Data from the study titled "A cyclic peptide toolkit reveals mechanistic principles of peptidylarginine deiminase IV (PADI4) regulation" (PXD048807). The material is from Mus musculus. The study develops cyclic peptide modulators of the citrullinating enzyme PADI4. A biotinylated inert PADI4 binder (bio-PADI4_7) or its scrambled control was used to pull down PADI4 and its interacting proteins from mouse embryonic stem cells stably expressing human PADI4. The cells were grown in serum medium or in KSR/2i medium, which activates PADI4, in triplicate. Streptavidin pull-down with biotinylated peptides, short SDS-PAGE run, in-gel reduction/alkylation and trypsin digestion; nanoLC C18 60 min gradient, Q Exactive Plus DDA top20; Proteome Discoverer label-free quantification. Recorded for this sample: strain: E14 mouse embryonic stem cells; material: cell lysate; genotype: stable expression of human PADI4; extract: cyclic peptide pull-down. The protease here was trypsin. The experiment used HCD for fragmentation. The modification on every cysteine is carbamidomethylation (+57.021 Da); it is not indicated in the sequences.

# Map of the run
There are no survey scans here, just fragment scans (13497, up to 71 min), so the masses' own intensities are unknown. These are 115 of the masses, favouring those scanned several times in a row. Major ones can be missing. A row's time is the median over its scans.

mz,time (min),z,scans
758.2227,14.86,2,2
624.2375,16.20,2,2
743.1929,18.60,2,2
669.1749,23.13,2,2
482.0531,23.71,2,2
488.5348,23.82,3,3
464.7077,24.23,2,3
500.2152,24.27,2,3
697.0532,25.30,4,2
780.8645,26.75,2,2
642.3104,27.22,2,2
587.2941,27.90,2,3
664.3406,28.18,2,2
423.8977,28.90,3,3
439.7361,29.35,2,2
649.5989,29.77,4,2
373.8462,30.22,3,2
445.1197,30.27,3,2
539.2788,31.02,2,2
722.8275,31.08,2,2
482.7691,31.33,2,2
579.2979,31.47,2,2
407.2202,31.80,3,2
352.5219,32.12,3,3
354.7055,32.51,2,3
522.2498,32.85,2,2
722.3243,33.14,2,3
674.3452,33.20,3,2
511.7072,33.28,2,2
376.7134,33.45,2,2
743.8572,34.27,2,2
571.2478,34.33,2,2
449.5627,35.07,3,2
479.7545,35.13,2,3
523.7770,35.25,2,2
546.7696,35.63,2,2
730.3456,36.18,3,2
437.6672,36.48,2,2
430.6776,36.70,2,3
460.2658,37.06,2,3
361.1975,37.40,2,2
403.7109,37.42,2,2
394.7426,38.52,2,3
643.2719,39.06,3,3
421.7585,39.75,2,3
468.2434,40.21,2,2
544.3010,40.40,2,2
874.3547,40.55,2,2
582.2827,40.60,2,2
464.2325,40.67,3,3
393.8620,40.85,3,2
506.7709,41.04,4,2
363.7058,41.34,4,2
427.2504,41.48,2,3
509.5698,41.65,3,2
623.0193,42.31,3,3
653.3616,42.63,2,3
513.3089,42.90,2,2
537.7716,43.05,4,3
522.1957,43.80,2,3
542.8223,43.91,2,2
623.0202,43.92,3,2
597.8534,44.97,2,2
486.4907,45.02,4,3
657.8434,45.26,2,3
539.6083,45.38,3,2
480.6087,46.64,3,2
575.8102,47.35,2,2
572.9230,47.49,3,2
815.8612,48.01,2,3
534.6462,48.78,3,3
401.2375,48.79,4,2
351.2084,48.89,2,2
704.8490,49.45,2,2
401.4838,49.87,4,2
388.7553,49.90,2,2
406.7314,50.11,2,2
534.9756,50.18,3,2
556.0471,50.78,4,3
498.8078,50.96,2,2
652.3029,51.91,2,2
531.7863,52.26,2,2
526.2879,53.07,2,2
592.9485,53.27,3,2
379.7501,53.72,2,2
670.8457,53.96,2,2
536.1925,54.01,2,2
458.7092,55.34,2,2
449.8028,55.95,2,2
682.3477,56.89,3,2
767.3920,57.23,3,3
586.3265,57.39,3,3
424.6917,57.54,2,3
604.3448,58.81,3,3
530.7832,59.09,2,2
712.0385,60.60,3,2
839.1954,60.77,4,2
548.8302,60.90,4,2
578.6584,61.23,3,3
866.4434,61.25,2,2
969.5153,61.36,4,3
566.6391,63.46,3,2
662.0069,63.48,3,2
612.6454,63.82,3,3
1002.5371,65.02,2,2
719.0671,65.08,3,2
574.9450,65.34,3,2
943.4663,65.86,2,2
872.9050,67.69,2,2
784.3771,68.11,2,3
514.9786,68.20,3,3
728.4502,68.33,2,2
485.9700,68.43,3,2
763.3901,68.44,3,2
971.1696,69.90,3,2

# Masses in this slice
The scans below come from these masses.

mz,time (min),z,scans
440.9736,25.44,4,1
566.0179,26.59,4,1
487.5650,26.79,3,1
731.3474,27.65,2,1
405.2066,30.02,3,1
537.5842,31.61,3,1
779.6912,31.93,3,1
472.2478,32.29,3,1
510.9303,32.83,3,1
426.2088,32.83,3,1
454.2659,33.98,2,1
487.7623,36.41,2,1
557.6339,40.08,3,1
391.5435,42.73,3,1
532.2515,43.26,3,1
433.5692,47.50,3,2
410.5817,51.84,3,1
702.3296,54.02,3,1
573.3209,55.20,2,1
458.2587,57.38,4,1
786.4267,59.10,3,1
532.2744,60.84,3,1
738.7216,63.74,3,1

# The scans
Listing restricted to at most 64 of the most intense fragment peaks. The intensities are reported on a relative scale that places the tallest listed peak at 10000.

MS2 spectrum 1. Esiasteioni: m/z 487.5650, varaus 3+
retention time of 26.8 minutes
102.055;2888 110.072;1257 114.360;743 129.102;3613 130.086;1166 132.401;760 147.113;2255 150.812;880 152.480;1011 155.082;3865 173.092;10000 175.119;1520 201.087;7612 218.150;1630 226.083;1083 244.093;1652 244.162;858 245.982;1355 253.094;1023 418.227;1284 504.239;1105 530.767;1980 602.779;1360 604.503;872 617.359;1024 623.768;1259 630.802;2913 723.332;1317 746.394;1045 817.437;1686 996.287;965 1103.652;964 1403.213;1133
Possible identities:
  AEAENEAEAKAEAK (prob. 0.99)
Peak identities: 147.113 y1, 218.150 y2, 418.227 y4, 617.359 y6, 746.394 y7, 817.437 y8, 530.767 y10++, 630.802 y12++, 201.087 b2, 129.102 y1-H2O, 130.086 y1-NH3, 173.092 a2, 226.083 EN-H2O internal, 244.093 EN internal, 102.055 imm. E

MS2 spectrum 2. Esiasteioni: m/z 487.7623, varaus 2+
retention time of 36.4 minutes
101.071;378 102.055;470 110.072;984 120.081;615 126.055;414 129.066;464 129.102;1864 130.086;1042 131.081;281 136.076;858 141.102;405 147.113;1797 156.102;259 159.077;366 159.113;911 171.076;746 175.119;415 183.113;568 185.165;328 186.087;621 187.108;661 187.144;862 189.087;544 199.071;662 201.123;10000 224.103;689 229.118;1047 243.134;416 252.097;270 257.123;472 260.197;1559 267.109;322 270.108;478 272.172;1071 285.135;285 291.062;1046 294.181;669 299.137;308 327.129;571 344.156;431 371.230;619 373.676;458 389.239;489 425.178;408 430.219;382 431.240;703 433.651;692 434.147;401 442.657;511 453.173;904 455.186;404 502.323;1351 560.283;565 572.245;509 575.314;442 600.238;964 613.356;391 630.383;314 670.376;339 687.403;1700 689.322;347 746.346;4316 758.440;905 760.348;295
Possible identities:
  ESAGQLELK (prob. 0.99)
Peak identities: 147.113 y1, 260.197 y2, 389.239 y3, 502.323 y4, 630.383 y5, 687.403 y6, 758.440 y7, 129.102 y1-H2O, 130.086 y1-NH3, 371.230 y3-H2O, 613.356 y5-NH3, 670.376 y6-NH3, 199.071 b2-H2O, 270.108 b3-H2O, 327.129 b4-H2O, 455.186 b5-H2O, 102.055 a1, 189.087 a2, 257.123 AGQ internal, 344.156 SAGQ internal, 101.071 imm. Q

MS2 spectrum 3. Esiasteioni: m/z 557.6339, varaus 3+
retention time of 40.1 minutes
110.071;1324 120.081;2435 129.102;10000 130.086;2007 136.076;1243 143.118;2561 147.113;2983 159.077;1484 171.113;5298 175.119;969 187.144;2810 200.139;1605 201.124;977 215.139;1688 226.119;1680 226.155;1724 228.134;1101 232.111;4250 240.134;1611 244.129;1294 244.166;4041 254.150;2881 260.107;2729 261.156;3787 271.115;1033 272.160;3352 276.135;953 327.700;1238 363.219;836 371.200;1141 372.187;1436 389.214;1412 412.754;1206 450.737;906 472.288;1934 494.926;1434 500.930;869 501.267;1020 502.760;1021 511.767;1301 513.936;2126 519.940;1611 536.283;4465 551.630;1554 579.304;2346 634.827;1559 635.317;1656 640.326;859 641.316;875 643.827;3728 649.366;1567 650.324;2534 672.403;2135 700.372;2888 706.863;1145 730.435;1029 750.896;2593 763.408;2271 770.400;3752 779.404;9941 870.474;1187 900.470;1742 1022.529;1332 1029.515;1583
Possible identities:
  IGTLEKEHNIFQNK (prob. 0.99)
Peak identities: 147.113 y1, 261.156 y2, 389.214 y3, 536.283 y4, 649.366 y5, 763.408 y6, 900.470 y7, 450.737 y7++, 1029.515 y8, 579.304 y9++, 643.827 y10++, 700.372 y11++, 750.896 y12++, 500.930 y12+++, 779.404 y13++, 519.940 y13+++, 171.113 b2, 272.160 b3, 1022.529 b9, 511.767 b9++, 129.102 y1-H2O, 130.086 y1-NH3, 244.129 y2-NH3, 372.187 y3-NH3, 634.827 y10-H2O++, 635.317 y10-NH3++, 770.400 y13-H2O++, 254.150 b3-H2O, 502.760 b9-H2O++, 143.118 a2, 244.166 a3, 551.630 prec-H2O+++, 159.077 GT internal, 187.144 TL-CO internal, 200.139 NI-CO internal, 215.139 TL internal, 228.134 NI internal, 276.135 FQ internal, 110.071 imm. H, 120.081 imm. F, 501.267 y12+++ 13C

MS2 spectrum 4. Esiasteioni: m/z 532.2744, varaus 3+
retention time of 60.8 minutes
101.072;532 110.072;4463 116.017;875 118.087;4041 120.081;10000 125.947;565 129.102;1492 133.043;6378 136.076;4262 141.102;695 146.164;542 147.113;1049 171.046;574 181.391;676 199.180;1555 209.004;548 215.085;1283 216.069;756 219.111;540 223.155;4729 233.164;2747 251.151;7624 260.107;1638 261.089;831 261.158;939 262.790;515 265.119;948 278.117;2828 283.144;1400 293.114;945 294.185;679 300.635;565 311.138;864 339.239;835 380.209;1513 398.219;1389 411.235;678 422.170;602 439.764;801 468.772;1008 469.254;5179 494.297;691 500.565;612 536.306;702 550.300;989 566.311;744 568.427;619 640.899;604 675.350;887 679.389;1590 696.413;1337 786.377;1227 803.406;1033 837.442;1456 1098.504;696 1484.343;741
Possible identities:
  HLFAPLKEYFACV (prob. 0.99)
Peak identities: 118.087 y1, 278.117 y2, 251.151 b2, 398.219 b3, 469.254 b4, 566.311 b5, 679.389 b6, 468.772 b8++, 550.300 b9++, 260.107 y2-H2O, 380.209 b3-H2O, 223.155 a2, 219.111 FA internal, 233.164 LF-CO internal, 261.158 LF internal, 265.119 EY-CO internal, 283.144 YF-CO internal, 293.114 EY internal, 311.138 YF internal, 339.239 PLK internal, 110.072 imm. H, 120.081 imm. F, 133.043 imm. C(cam), 136.076 imm. Y

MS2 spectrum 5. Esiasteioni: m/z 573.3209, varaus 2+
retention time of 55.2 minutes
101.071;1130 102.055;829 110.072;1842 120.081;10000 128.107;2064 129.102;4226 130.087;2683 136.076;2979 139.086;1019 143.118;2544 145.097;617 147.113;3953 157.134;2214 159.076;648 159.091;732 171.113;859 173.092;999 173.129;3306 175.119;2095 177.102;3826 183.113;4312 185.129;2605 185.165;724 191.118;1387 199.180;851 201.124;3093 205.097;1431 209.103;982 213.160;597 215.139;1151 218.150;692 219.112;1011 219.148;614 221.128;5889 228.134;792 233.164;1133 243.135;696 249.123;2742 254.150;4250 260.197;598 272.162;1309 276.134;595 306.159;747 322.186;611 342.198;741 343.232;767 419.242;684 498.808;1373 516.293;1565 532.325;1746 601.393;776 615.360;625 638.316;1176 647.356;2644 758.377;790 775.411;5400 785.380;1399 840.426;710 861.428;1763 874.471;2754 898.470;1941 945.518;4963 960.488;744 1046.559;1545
Possible identities:
  VTAVQDLLMR (prob. 0.99)
Peak identities: 175.119 y1, 306.159 y2, 419.242 y3, 532.325 y4, 647.356 y5, 775.411 y6, 874.471 y7, 945.518 y8, 1046.559 y9, 201.124 b2, 272.162 b3, 758.377 y6-NH3, 183.113 b2-H2O, 254.150 b3-H2O, 173.129 a2, 101.071 imm. Q

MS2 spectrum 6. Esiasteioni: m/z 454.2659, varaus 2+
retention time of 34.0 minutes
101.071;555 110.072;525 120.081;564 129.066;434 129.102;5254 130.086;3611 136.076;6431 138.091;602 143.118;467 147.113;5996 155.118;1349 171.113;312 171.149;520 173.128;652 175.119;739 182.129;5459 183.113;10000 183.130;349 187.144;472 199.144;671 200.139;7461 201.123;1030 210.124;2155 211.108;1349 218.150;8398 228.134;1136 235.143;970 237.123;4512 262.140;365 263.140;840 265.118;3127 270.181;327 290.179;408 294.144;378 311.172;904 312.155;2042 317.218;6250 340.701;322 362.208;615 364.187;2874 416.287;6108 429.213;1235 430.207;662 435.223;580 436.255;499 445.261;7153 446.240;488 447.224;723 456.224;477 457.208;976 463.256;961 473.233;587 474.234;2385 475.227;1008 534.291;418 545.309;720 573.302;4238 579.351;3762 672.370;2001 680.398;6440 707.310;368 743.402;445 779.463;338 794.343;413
Possible identities:
  QVTYVVAK (prob. 0.99)
Peak identities: 147.113 y1, 218.150 y2, 317.218 y3, 416.287 y4, 579.351 y5, 290.179 y5++, 680.398 y6, 340.701 y6++, 779.463 y7, 228.134 b2, 129.102 y1-H2O, 130.086 y1-NH3, 201.123 y2-NH3, 210.124 b2-H2O, 211.108 b2-NH3, 311.172 b3-H2O, 312.155 b3-NH3, 474.234 b4-H2O, 573.302 b5-H2O, 672.370 b6-H2O, 743.402 b7-H2O, 101.071 a1, 200.139 a2, 445.261 prec-H2O++, 143.118 VA-CO internal, 171.113 VA internal, 171.149 VV-CO internal, 199.144 VV internal, 235.143 YV-CO internal, 237.123 TY-CO internal, 263.140 YV internal, 265.118 TY internal, 270.181 VVA internal, 362.208 YVV internal, 364.187 VTY internal, 463.256 VTYV internal, 136.076 imm. Y

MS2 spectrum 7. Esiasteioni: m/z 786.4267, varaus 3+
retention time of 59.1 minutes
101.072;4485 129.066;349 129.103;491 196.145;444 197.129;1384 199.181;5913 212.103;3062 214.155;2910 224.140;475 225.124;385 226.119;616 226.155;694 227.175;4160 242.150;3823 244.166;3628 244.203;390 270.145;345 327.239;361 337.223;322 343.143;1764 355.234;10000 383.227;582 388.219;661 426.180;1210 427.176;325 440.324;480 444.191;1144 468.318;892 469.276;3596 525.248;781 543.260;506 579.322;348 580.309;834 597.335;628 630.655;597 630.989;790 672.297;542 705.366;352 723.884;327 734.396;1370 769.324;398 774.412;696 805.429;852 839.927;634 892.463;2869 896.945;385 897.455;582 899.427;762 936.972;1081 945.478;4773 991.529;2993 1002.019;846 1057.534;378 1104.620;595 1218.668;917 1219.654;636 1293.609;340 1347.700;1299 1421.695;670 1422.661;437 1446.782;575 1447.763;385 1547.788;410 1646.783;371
Possible identities:
  LLQLPNMTVENIVSAHQPQPK (prob. 0.99)
Peak identities: 244.166 y2, 469.276 y4, 597.335 y5, 734.396 y6, 805.429 y7, 892.463 y8, 991.529 y9, 1104.620 y10, 1218.668 y11, 1347.700 y12, 1446.782 y13, 723.884 y13++, 774.412 y14++, 839.927 y15++, 896.945 y16++, 945.478 y17++, 1002.019 y18++, 227.175 b2, 355.234 b3, 468.318 b4, 129.103 y1-H2O, 226.155 y2-H2O, 580.309 y5-NH3, 936.972 y17-NH3++, 1057.534 y19-NH3++, 337.223 b3-H2O, 199.181 a2, 327.239 a3, 440.324 a4, 212.103 PN internal, 214.155 LQ-CO internal, 226.119 QP internal, 242.150 LQ internal, 343.143 PNM internal, 444.191 PNMT internal, 543.260 PNMTV internal, 672.297 PNMTVE internal, 101.072 imm. Q, 897.455 y16++ 13C

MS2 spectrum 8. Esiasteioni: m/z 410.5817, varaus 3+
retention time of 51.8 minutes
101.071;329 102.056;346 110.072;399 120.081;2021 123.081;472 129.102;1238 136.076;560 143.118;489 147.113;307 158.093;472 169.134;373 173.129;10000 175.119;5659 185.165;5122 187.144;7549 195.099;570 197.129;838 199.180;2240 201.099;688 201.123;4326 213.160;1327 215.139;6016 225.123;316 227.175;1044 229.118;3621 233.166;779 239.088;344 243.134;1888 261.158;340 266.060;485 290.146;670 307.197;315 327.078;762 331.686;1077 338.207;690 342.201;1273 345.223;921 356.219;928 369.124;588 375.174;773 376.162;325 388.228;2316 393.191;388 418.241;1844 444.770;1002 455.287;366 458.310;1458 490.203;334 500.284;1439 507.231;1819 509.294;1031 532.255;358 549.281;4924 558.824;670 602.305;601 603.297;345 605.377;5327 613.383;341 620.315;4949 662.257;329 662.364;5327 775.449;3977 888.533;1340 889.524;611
Possible identities:
  IVEILLMKDR (prob. 0.99)
Peak identities: 175.119 y1, 290.146 y2, 418.241 y3, 549.281 y4, 662.364 y5, 331.686 y5++, 775.449 y6, 388.228 y6++, 888.533 y7, 444.770 y7++, 509.294 y8++, 558.824 y9++, 213.160 b2, 342.201 b3, 455.287 b4, 158.093 y1-NH3, 532.255 y4-NH3, 500.284 y8-H2O++, 185.165 a2, 338.207 EIL-H2O internal, 356.219 EIL internal, 102.056 imm. E

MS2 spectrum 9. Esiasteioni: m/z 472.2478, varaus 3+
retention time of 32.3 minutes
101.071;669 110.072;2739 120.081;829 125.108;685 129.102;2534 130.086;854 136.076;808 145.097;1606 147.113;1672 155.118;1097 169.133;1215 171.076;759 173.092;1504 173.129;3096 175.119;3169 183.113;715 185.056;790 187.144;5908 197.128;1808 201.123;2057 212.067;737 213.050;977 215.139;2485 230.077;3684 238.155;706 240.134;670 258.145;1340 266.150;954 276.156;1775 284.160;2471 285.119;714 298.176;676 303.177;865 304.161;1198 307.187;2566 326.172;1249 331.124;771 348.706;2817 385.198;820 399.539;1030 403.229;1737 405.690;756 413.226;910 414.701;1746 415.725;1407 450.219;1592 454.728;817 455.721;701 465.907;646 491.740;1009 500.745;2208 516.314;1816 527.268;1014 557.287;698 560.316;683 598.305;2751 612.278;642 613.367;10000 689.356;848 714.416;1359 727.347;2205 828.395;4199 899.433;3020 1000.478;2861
Possible identities:
  LSTLTATEANHTR (prob. 0.99)
Peak identities: 175.119 y1, 413.226 y3, 527.268 y4, 598.305 y5, 727.347 y6, 828.395 y7, 414.701 y7++, 899.433 y8, 450.219 y8++, 1000.478 y9, 500.745 y9++, 557.287 y10++, 201.123 b2, 491.740 y9-H2O++, 183.113 b2-H2O, 284.160 b3-H2O, 173.129 a2, 110.072 imm. H

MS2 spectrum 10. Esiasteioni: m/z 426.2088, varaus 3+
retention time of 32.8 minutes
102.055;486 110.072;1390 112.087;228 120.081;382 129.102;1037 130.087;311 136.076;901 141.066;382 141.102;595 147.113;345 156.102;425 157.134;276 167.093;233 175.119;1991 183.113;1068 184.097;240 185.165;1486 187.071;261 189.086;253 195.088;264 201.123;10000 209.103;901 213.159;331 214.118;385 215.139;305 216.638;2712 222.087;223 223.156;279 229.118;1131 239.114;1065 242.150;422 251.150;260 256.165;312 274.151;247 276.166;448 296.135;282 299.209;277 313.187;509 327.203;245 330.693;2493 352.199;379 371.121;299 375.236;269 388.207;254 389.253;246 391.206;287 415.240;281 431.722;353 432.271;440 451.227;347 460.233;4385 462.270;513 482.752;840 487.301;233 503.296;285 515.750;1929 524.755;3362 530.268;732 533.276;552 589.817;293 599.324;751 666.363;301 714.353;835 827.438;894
Possible identities:
  DLEGSDIDTRR (prob. 0.99)
Peak identities: 175.119 y1, 432.271 y3, 216.638 y3++, 274.151 y4++, 330.693 y5++, 388.207 y6++, 431.722 y7++, 460.233 y8++, 524.755 y9++, 229.118 b2, 415.240 y3-NH3, 530.268 y4-NH3, 451.227 y8-H2O++, 515.750 y9-H2O++, 201.123 a2, 187.071 EG internal, 102.055 imm. E, 112.087 imm. R-NH3
Probably mixed in: VLTHIDHSLSR, charge 3, m/z 426.57; its peaks: 213.159 b2, 375.236 y3, 462.270 y4, 599.324 y5, 714.353 y6, 827.438 y7

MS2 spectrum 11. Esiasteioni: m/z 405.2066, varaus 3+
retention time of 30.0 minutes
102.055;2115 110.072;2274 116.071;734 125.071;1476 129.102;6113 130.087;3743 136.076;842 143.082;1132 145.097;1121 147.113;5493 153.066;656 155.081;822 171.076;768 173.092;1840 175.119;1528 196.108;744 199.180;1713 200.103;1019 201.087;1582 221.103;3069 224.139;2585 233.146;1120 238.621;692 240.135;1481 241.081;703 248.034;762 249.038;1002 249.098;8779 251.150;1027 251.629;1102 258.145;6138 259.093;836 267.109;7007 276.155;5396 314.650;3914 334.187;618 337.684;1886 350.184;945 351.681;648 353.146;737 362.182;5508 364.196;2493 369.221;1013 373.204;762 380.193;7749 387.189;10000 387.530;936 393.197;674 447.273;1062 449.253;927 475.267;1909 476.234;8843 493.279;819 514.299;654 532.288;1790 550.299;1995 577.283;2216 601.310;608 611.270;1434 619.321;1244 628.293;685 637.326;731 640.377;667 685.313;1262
Possible identities:
  EHLLGSTAEEK (prob. 0.99)
Peak identities: 147.113 y1, 276.155 y2, 476.234 y4, 238.621 y4++, 577.283 y5, 267.109 b2, 380.193 b3, 493.279 b4, 550.299 b5, 637.326 b6, 129.102 y1-H2O, 130.087 y1-NH3, 258.145 y2-H2O, 387.189 y3-H2O, 249.098 b2-H2O, 362.182 b3-H2O, 475.267 b4-H2O, 532.288 b5-H2O, 619.321 b6-H2O, 102.055 a1, 145.097 TA-CO internal, 155.081 TA-H2O internal, 173.092 TA internal, 201.087 AE internal, 241.081 EE-H2O internal, 251.150 HL internal, 259.093 EE internal, 110.072 imm. H

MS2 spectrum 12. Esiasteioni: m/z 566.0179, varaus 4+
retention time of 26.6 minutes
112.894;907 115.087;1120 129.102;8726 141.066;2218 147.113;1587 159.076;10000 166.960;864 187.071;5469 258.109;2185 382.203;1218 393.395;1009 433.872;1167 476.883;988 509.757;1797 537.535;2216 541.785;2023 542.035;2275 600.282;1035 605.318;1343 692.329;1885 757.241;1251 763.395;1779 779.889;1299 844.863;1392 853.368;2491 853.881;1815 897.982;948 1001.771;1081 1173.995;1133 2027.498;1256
Possible identities:
  DAAAVKPTENNEEESASKQDK (prob. 0.90)
Peak identities: 147.113 y1, 605.318 y5, 763.395 y7, 382.203 y7++, 853.368 y15++, 692.329 y19+++, 187.071 b2, 258.109 b3, 129.102 y1-H2O, 844.863 y15-NH3++, 159.076 a2

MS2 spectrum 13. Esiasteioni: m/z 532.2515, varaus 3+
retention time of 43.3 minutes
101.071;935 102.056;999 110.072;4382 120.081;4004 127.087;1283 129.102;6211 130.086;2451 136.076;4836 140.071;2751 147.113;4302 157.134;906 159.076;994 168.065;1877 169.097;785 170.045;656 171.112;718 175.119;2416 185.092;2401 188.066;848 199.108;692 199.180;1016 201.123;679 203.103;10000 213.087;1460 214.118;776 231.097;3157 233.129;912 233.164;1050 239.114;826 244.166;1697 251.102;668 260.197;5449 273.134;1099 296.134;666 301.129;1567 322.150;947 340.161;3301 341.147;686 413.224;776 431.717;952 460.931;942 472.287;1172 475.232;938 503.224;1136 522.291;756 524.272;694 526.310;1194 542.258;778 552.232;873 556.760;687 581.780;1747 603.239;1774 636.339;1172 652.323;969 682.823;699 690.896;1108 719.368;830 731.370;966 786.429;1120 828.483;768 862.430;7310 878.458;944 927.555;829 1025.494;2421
Possible identities:
  TETTHYPENFDLK (prob. 0.99)
Peak identities: 147.113 y1, 260.197 y2, 522.291 y4, 636.339 y5, 862.430 y7, 431.717 y7++, 1025.494 y8, 581.780 y9++, 682.823 y11++, 231.097 b2, 129.102 y1-H2O, 130.086 y1-NH3, 213.087 b2-H2O, 203.103 a2, 239.114 TH internal, 273.134 HY-CO internal, 301.129 HY internal, 322.150 TTH-H2O internal, 340.161 TTH internal, 341.147 PEN internal, 503.224 TTHY internal, 603.239 PENFD internal, 102.056 imm. E, 110.072 imm. H, 120.081 imm. F, 136.076 imm. Y

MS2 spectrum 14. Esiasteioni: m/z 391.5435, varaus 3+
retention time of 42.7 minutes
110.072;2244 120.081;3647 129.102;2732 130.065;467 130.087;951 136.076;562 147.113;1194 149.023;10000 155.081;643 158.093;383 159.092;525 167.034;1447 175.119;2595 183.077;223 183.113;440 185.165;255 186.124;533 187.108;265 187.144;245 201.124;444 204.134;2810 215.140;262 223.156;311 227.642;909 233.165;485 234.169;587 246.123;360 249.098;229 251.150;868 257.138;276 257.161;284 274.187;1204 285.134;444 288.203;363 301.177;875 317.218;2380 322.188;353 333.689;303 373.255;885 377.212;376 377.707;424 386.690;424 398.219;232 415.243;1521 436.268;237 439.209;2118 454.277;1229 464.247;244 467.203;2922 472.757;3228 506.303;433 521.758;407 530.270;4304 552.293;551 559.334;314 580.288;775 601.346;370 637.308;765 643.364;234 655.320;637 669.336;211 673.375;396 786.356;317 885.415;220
Possible identities:
  LDDRNWVVR (prob. 0.99)
Peak identities: 175.119 y1, 274.187 y2, 373.255 y3, 559.334 y4, 673.375 y5, 415.243 y6++, 472.757 y7++, 530.270 y8++, 158.093 y1-NH3, 257.161 y2-NH3, 464.247 y7-NH3++, 521.758 y8-NH3++, 201.124 a2, 159.092 imm. W

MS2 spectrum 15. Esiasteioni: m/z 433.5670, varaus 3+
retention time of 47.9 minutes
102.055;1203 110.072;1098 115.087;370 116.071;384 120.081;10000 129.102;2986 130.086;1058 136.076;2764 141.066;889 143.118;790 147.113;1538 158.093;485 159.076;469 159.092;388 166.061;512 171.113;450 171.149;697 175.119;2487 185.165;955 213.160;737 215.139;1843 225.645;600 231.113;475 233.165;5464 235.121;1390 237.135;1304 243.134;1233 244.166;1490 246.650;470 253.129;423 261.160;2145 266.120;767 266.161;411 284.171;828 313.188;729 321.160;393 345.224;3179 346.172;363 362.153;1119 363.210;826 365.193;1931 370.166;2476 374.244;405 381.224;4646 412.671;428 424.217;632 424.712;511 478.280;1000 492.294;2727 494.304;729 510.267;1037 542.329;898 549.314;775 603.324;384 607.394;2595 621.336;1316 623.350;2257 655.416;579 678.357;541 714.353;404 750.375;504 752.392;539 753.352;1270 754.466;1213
Possible identities:
  VHQLAEEFGLR (prob. 0.99)
Peak identities: 175.119 y1, 345.224 y3, 492.294 y4, 246.650 y4++, 621.336 y5, 750.375 y6, 237.135 b2, 365.193 b3, 478.280 b4, 549.314 b5, 678.357 b6, 158.093 y1-NH3, 603.324 y5-H2O, 313.188 QLA internal, 102.055 imm. E, 110.072 imm. H, 120.081 imm. F

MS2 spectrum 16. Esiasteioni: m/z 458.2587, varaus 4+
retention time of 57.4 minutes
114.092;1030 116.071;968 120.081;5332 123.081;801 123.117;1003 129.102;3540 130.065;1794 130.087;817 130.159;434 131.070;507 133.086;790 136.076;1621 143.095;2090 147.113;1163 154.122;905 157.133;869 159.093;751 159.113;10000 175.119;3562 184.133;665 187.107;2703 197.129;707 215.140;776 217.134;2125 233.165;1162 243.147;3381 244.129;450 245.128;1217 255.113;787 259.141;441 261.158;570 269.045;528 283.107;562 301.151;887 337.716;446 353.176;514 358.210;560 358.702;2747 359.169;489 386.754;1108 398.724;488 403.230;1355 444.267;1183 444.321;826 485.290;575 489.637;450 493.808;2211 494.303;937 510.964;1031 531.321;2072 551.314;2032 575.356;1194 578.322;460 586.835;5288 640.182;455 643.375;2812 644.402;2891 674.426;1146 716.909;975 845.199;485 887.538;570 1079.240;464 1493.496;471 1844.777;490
Possible identities:
  SVNPFLADVDKLKLDR (prob. 0.99)
Peak identities: 175.119 y1, 403.230 y3, 531.321 y4, 644.402 y5, 386.754 y6++, 887.538 y7, 444.267 y7++, 493.808 y8++, 551.314 y9++, 586.835 y10++, 643.375 y11++, 716.909 y12++, 187.107 b2, 301.151 b3, 485.290 y8-NH3++, 578.322 y10-NH3++, 159.113 a2, 217.134 PF-CO internal, 233.165 FL-CO internal, 244.129 DK internal, 245.128 PF internal, 261.158 FL internal, 358.210 PFL internal, 359.169 NPF internal, 120.081 imm. F

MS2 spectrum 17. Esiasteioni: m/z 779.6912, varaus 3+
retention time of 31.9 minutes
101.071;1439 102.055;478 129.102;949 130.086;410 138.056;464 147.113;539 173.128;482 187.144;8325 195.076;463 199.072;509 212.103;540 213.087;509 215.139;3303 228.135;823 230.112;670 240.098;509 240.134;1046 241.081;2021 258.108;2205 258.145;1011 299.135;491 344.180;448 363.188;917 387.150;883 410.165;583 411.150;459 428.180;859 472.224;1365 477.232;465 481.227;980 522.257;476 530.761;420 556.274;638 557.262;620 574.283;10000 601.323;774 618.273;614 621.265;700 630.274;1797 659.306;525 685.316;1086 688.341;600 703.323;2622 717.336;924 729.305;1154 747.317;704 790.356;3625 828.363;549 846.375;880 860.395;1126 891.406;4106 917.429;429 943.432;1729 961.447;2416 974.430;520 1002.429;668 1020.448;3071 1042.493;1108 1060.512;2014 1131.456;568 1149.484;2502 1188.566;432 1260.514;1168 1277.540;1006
Possible identities:
  TIEKESGDTVQEETSEPNSEK (prob. 0.99)
Peak identities: 147.113 y1, 363.188 y3, 477.232 y4, 574.283 y5, 703.323 y6, 790.356 y7, 891.406 y8, 1020.448 y9, 1149.484 y10, 1277.540 y11, 215.139 b2, 344.180 b3, 601.323 b5, 688.341 b6, 860.395 b8, 961.447 b9, 481.227 b9++, 1060.512 b10, 530.761 b10++, 1188.566 b11, 659.306 b12++, 129.102 y1-H2O, 130.086 y1-NH3, 258.145 y2-H2O, 230.112 y4-H2O++, 556.274 y5-H2O, 557.262 y5-NH3, 685.316 y6-H2O, 1002.429 y9-H2O, 1260.514 y11-NH3, 630.274 y11-H2O++, 943.432 b9-H2O, 472.224 b9-H2O++, 1042.493 b10-H2O, 187.144 a2, 212.103 PN internal, 228.135 VQ internal, 240.098 QE-H2O internal, 258.108 QE internal, 299.135 PNS internal, 387.150 QEE internal, 428.180 SEPN internal, 101.071 imm. Q, 102.055 imm. E

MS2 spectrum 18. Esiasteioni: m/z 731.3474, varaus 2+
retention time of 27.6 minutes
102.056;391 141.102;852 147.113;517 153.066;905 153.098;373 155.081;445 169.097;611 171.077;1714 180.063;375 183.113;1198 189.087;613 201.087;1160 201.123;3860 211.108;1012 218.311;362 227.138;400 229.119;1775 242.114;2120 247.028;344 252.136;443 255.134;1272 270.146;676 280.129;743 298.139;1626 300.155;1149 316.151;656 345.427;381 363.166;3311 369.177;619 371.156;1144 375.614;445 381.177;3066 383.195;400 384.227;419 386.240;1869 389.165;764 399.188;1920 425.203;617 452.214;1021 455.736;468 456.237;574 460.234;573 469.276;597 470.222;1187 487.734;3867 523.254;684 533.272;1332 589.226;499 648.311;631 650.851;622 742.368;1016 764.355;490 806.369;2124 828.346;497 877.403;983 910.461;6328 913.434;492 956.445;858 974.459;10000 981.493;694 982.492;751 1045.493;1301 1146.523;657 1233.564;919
Possible identities:
  EVSTAPAGTDM[+15.9949]PAAK (prob. 0.99)
Peak identities: 147.113 y1, 386.240 y4, 533.272 y5, 648.311 y6, 806.369 y8, 877.403 y9, 974.459 y10, 487.734 y10++, 1045.493 y11, 523.254 y11++, 1233.564 y13, 229.119 b2, 316.151 b3, 469.276 y5-CH4SO, 742.368 y8-CH4SO, 910.461 y10-CH4SO, 956.445 y10-H2O, 455.736 y10-CH4SO++, 981.493 y11-CH4SO, 211.108 b2-H2O, 298.139 b3-H2O, 399.188 b4-H2O, 470.222 b5-H2O, 102.056 a1, 201.123 a2, 141.102 AP-CO internal, 169.097 AP internal, 171.077 ST-H2O internal, 189.087 ST internal, 252.136 TAP-H2O internal, 270.146 TAP internal, 589.226 PAGTDM[+15.9949] internal, 982.492 y11-CH4SO 13C

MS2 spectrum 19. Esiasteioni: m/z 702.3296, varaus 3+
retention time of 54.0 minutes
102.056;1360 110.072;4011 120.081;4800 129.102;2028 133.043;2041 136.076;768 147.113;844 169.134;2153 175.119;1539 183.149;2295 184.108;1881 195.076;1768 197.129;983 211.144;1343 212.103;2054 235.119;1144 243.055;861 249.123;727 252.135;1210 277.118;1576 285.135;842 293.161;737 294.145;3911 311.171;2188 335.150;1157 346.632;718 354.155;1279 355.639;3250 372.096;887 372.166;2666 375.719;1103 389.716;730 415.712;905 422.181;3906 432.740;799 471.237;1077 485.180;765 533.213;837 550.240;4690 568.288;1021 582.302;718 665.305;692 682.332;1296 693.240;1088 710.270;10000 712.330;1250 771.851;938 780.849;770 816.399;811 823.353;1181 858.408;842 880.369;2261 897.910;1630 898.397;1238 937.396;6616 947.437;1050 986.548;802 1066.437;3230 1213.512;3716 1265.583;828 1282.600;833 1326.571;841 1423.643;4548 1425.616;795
Possible identities:
  NPVSFHPLFEGGLCQSCR (prob. 0.99)
Peak identities: 175.119 y1, 335.150 y2, 422.181 y3, 550.240 y4, 710.270 y5, 355.639 y5++, 823.353 y6, 880.369 y7, 937.396 y8, 1066.437 y9, 1213.512 y10, 1423.643 y12, 712.330 y12++, 780.849 y13++, 897.910 y15++, 947.437 y16++, 212.103 b2, 311.171 b3, 682.332 b6, 533.213 y4-NH3, 693.240 y5-NH3, 346.632 y5-H2O++, 771.851 y13-H2O++, 195.076 b2-NH3, 293.161 b3-H2O, 294.145 b3-NH3, 665.305 b6-NH3, 1265.583 b12-NH3, 184.108 a2, 169.134 PV-CO internal, 183.149 PL-CO internal, 197.129 PV internal, 211.144 PL internal, 235.119 HP internal, 249.123 FE-CO internal, 277.118 FE internal, 285.135 FH internal, 354.155 SFH-H2O internal, 372.166 SFH internal, 471.237 VSFH internal, 568.288 PVSFH internal, 102.056 imm. E, 110.072 imm. H, 120.081 imm. F, 133.043 imm. C(cam)

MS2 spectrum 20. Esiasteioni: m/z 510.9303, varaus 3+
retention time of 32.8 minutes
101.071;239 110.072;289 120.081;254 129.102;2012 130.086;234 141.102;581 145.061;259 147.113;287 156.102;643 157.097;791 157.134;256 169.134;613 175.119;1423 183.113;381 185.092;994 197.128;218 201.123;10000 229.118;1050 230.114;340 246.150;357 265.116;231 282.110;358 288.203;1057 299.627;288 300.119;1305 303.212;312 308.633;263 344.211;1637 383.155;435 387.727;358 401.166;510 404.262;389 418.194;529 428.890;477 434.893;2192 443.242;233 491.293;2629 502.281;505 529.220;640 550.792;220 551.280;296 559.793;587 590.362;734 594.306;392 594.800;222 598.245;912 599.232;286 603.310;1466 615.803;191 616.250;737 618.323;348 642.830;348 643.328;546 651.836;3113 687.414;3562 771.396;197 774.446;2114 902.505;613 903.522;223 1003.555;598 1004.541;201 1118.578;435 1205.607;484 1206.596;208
Possible identities:
  DIPSDTQSPVSTKR (prob. 0.99)
Peak identities: 175.119 y1, 303.212 y2, 404.262 y3, 491.293 y4, 246.150 y4++, 590.362 y5, 687.414 y6, 344.211 y6++, 774.446 y7, 387.727 y7++, 902.505 y8, 1003.555 y9, 502.281 y9++, 1118.578 y10, 559.793 y10++, 1205.607 y11, 603.310 y11++, 651.836 y12++, 434.893 y12+++, 229.118 b2, 443.242 y8-NH3++, 550.792 y10-H2O++, 551.280 y10-NH3++, 594.306 y11-H2O++, 594.800 y11-NH3++, 642.830 y12-H2O++, 643.328 y12-NH3++, 201.123 a2, 157.097 PS-CO internal, 169.134 PV-CO internal, 185.092 PS internal, 197.128 PV internal, 230.114 TQ internal, 282.110 PSD-H2O internal, 300.119 PSD internal, 401.166 PSDT internal, 101.071 imm. Q

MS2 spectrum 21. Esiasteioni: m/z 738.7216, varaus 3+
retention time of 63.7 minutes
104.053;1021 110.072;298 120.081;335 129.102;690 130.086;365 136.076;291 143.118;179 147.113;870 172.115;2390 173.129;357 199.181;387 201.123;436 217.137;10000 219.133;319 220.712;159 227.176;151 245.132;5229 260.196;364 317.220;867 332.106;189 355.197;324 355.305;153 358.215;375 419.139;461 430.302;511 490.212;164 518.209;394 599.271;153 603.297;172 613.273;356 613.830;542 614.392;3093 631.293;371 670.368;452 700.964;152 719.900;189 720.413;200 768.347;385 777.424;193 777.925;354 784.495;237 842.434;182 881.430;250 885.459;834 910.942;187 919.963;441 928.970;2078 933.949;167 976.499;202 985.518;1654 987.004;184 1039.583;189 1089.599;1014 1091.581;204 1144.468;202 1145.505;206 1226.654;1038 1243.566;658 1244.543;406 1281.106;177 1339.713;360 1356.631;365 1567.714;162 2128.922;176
Possible identities:
  MLISSEDVLHSW[+31.9898]AVPSLGLK (prob. 0.85)
Peak identities: 147.113 y1, 260.196 y2, 317.220 y3, 430.302 y4, 614.392 y6, 784.495 y8, 1089.599 y10, 1226.654 y11, 613.830 y11++, 670.368 y12++, 719.900 y13++, 777.424 y14++, 885.459 y16++, 928.970 y17++, 985.518 y18++, 245.132 b2, 358.215 b3, 129.102 y1-H2O, 130.086 y1-NH3, 919.963 y17-H2O++, 976.499 y18-H2O++, 217.137 a2, 173.129 IS-CO internal, 199.181 LI-CO internal, 201.123 IS internal, 227.176 LI internal, 355.197 AVPS internal, 419.139 SSED internal, 104.053 imm. M, 110.072 imm. H, 777.925 y14++ 13C

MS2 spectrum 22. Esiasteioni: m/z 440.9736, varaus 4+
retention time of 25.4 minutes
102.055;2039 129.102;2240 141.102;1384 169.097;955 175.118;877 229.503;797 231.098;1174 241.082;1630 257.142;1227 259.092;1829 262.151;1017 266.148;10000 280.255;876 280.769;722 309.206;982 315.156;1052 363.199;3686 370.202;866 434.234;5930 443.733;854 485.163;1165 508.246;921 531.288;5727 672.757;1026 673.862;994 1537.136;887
Possible identities:
  KKLEEEEEGSAPATSR (prob. 0.99)
Peak identities: 175.118 y1, 262.151 y2, 363.199 y3, 434.234 y4, 531.288 y5, 266.148 y5++, 129.102 b2++, 443.733 b7++, 508.246 b8++, 257.142 y5-H2O++, 370.202 b6-H2O++, 141.102 AP-CO internal, 169.097 AP internal, 231.098 EE-CO internal, 241.082 EE-H2O internal, 259.092 EE internal, 102.055 imm. E

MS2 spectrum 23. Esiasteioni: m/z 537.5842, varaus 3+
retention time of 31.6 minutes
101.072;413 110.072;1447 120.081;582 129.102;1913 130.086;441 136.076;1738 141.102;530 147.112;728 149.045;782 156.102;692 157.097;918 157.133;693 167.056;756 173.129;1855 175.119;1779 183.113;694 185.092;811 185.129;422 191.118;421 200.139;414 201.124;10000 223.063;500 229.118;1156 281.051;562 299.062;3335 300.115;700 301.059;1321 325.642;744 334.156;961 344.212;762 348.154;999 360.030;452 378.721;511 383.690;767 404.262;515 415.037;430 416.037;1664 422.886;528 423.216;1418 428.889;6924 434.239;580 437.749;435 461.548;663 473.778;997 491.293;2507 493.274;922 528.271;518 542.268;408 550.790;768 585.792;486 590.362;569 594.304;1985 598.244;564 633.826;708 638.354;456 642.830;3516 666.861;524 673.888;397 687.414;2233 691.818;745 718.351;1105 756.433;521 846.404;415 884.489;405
Against scan 20, the neutral mass is about 79.96 Da heavier. Recurring here: that scan's b2, y1, y3, y4, y5, y6 and y6++. Shifted by that mass, divided by the ion's charge: that scan's y9++ to 542.268, y12++ to 691.818, y12+++ to 461.548.
Possible identities:
  DIPSDTQS[+79.9663]PVSTKR (prob. 0.99)
Peak identities: 175.119 y1, 404.262 y3, 491.293 y4, 590.362 y5, 687.414 y6, 344.212 y6++, 542.268 y9++, 691.818 y12++, 461.548 y12+++, 229.118 b2, 756.433 y7-H3PO4, 378.721 y7-H3PO4++, 884.489 y8-H3PO4, 493.274 y9-H3PO4++, 550.790 y10-H3PO4++, 594.304 y11-H3PO4++, 642.830 y12-H3PO4++, 201.124 a2, 101.072 imm. Q

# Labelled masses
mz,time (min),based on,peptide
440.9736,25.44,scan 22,KKLEEEEEGSAPATSR
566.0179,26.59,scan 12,DAAAVKPTENNEEESASKQDK
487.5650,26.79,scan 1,AEAENEAEAKAEAK
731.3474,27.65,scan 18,EVSTAPAGTDM[+15.9949]PAAK
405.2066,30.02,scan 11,EHLLGSTAEEK
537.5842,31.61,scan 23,DIPSDTQS[+79.9663]PVSTKR
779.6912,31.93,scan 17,TIEKESGDTVQEETSEPNSEK
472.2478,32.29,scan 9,LSTLTATEANHTR
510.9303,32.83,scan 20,DIPSDTQSPVSTKR
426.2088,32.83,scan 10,DLEGSDIDTRR
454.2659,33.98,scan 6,QVTYVVAK
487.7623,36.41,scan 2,ESAGQLELK
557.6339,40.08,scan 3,IGTLEKEHNIFQNK
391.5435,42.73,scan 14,LDDRNWVVR
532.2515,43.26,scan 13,TETTHYPENFDLK
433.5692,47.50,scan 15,VHQLAEEFGLR
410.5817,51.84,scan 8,IVEILLMKDR
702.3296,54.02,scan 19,NPVSFHPLFEGGLCQSCR
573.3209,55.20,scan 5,VTAVQDLLMR
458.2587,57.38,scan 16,SVNPFLADVDKLKLDR
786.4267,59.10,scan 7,LLQLPNMTVENIVSAHQPQPK
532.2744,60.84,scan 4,HLFAPLKEYFACV
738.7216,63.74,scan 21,MLISSEDVLHSW[+31.9898]AVPSLGLK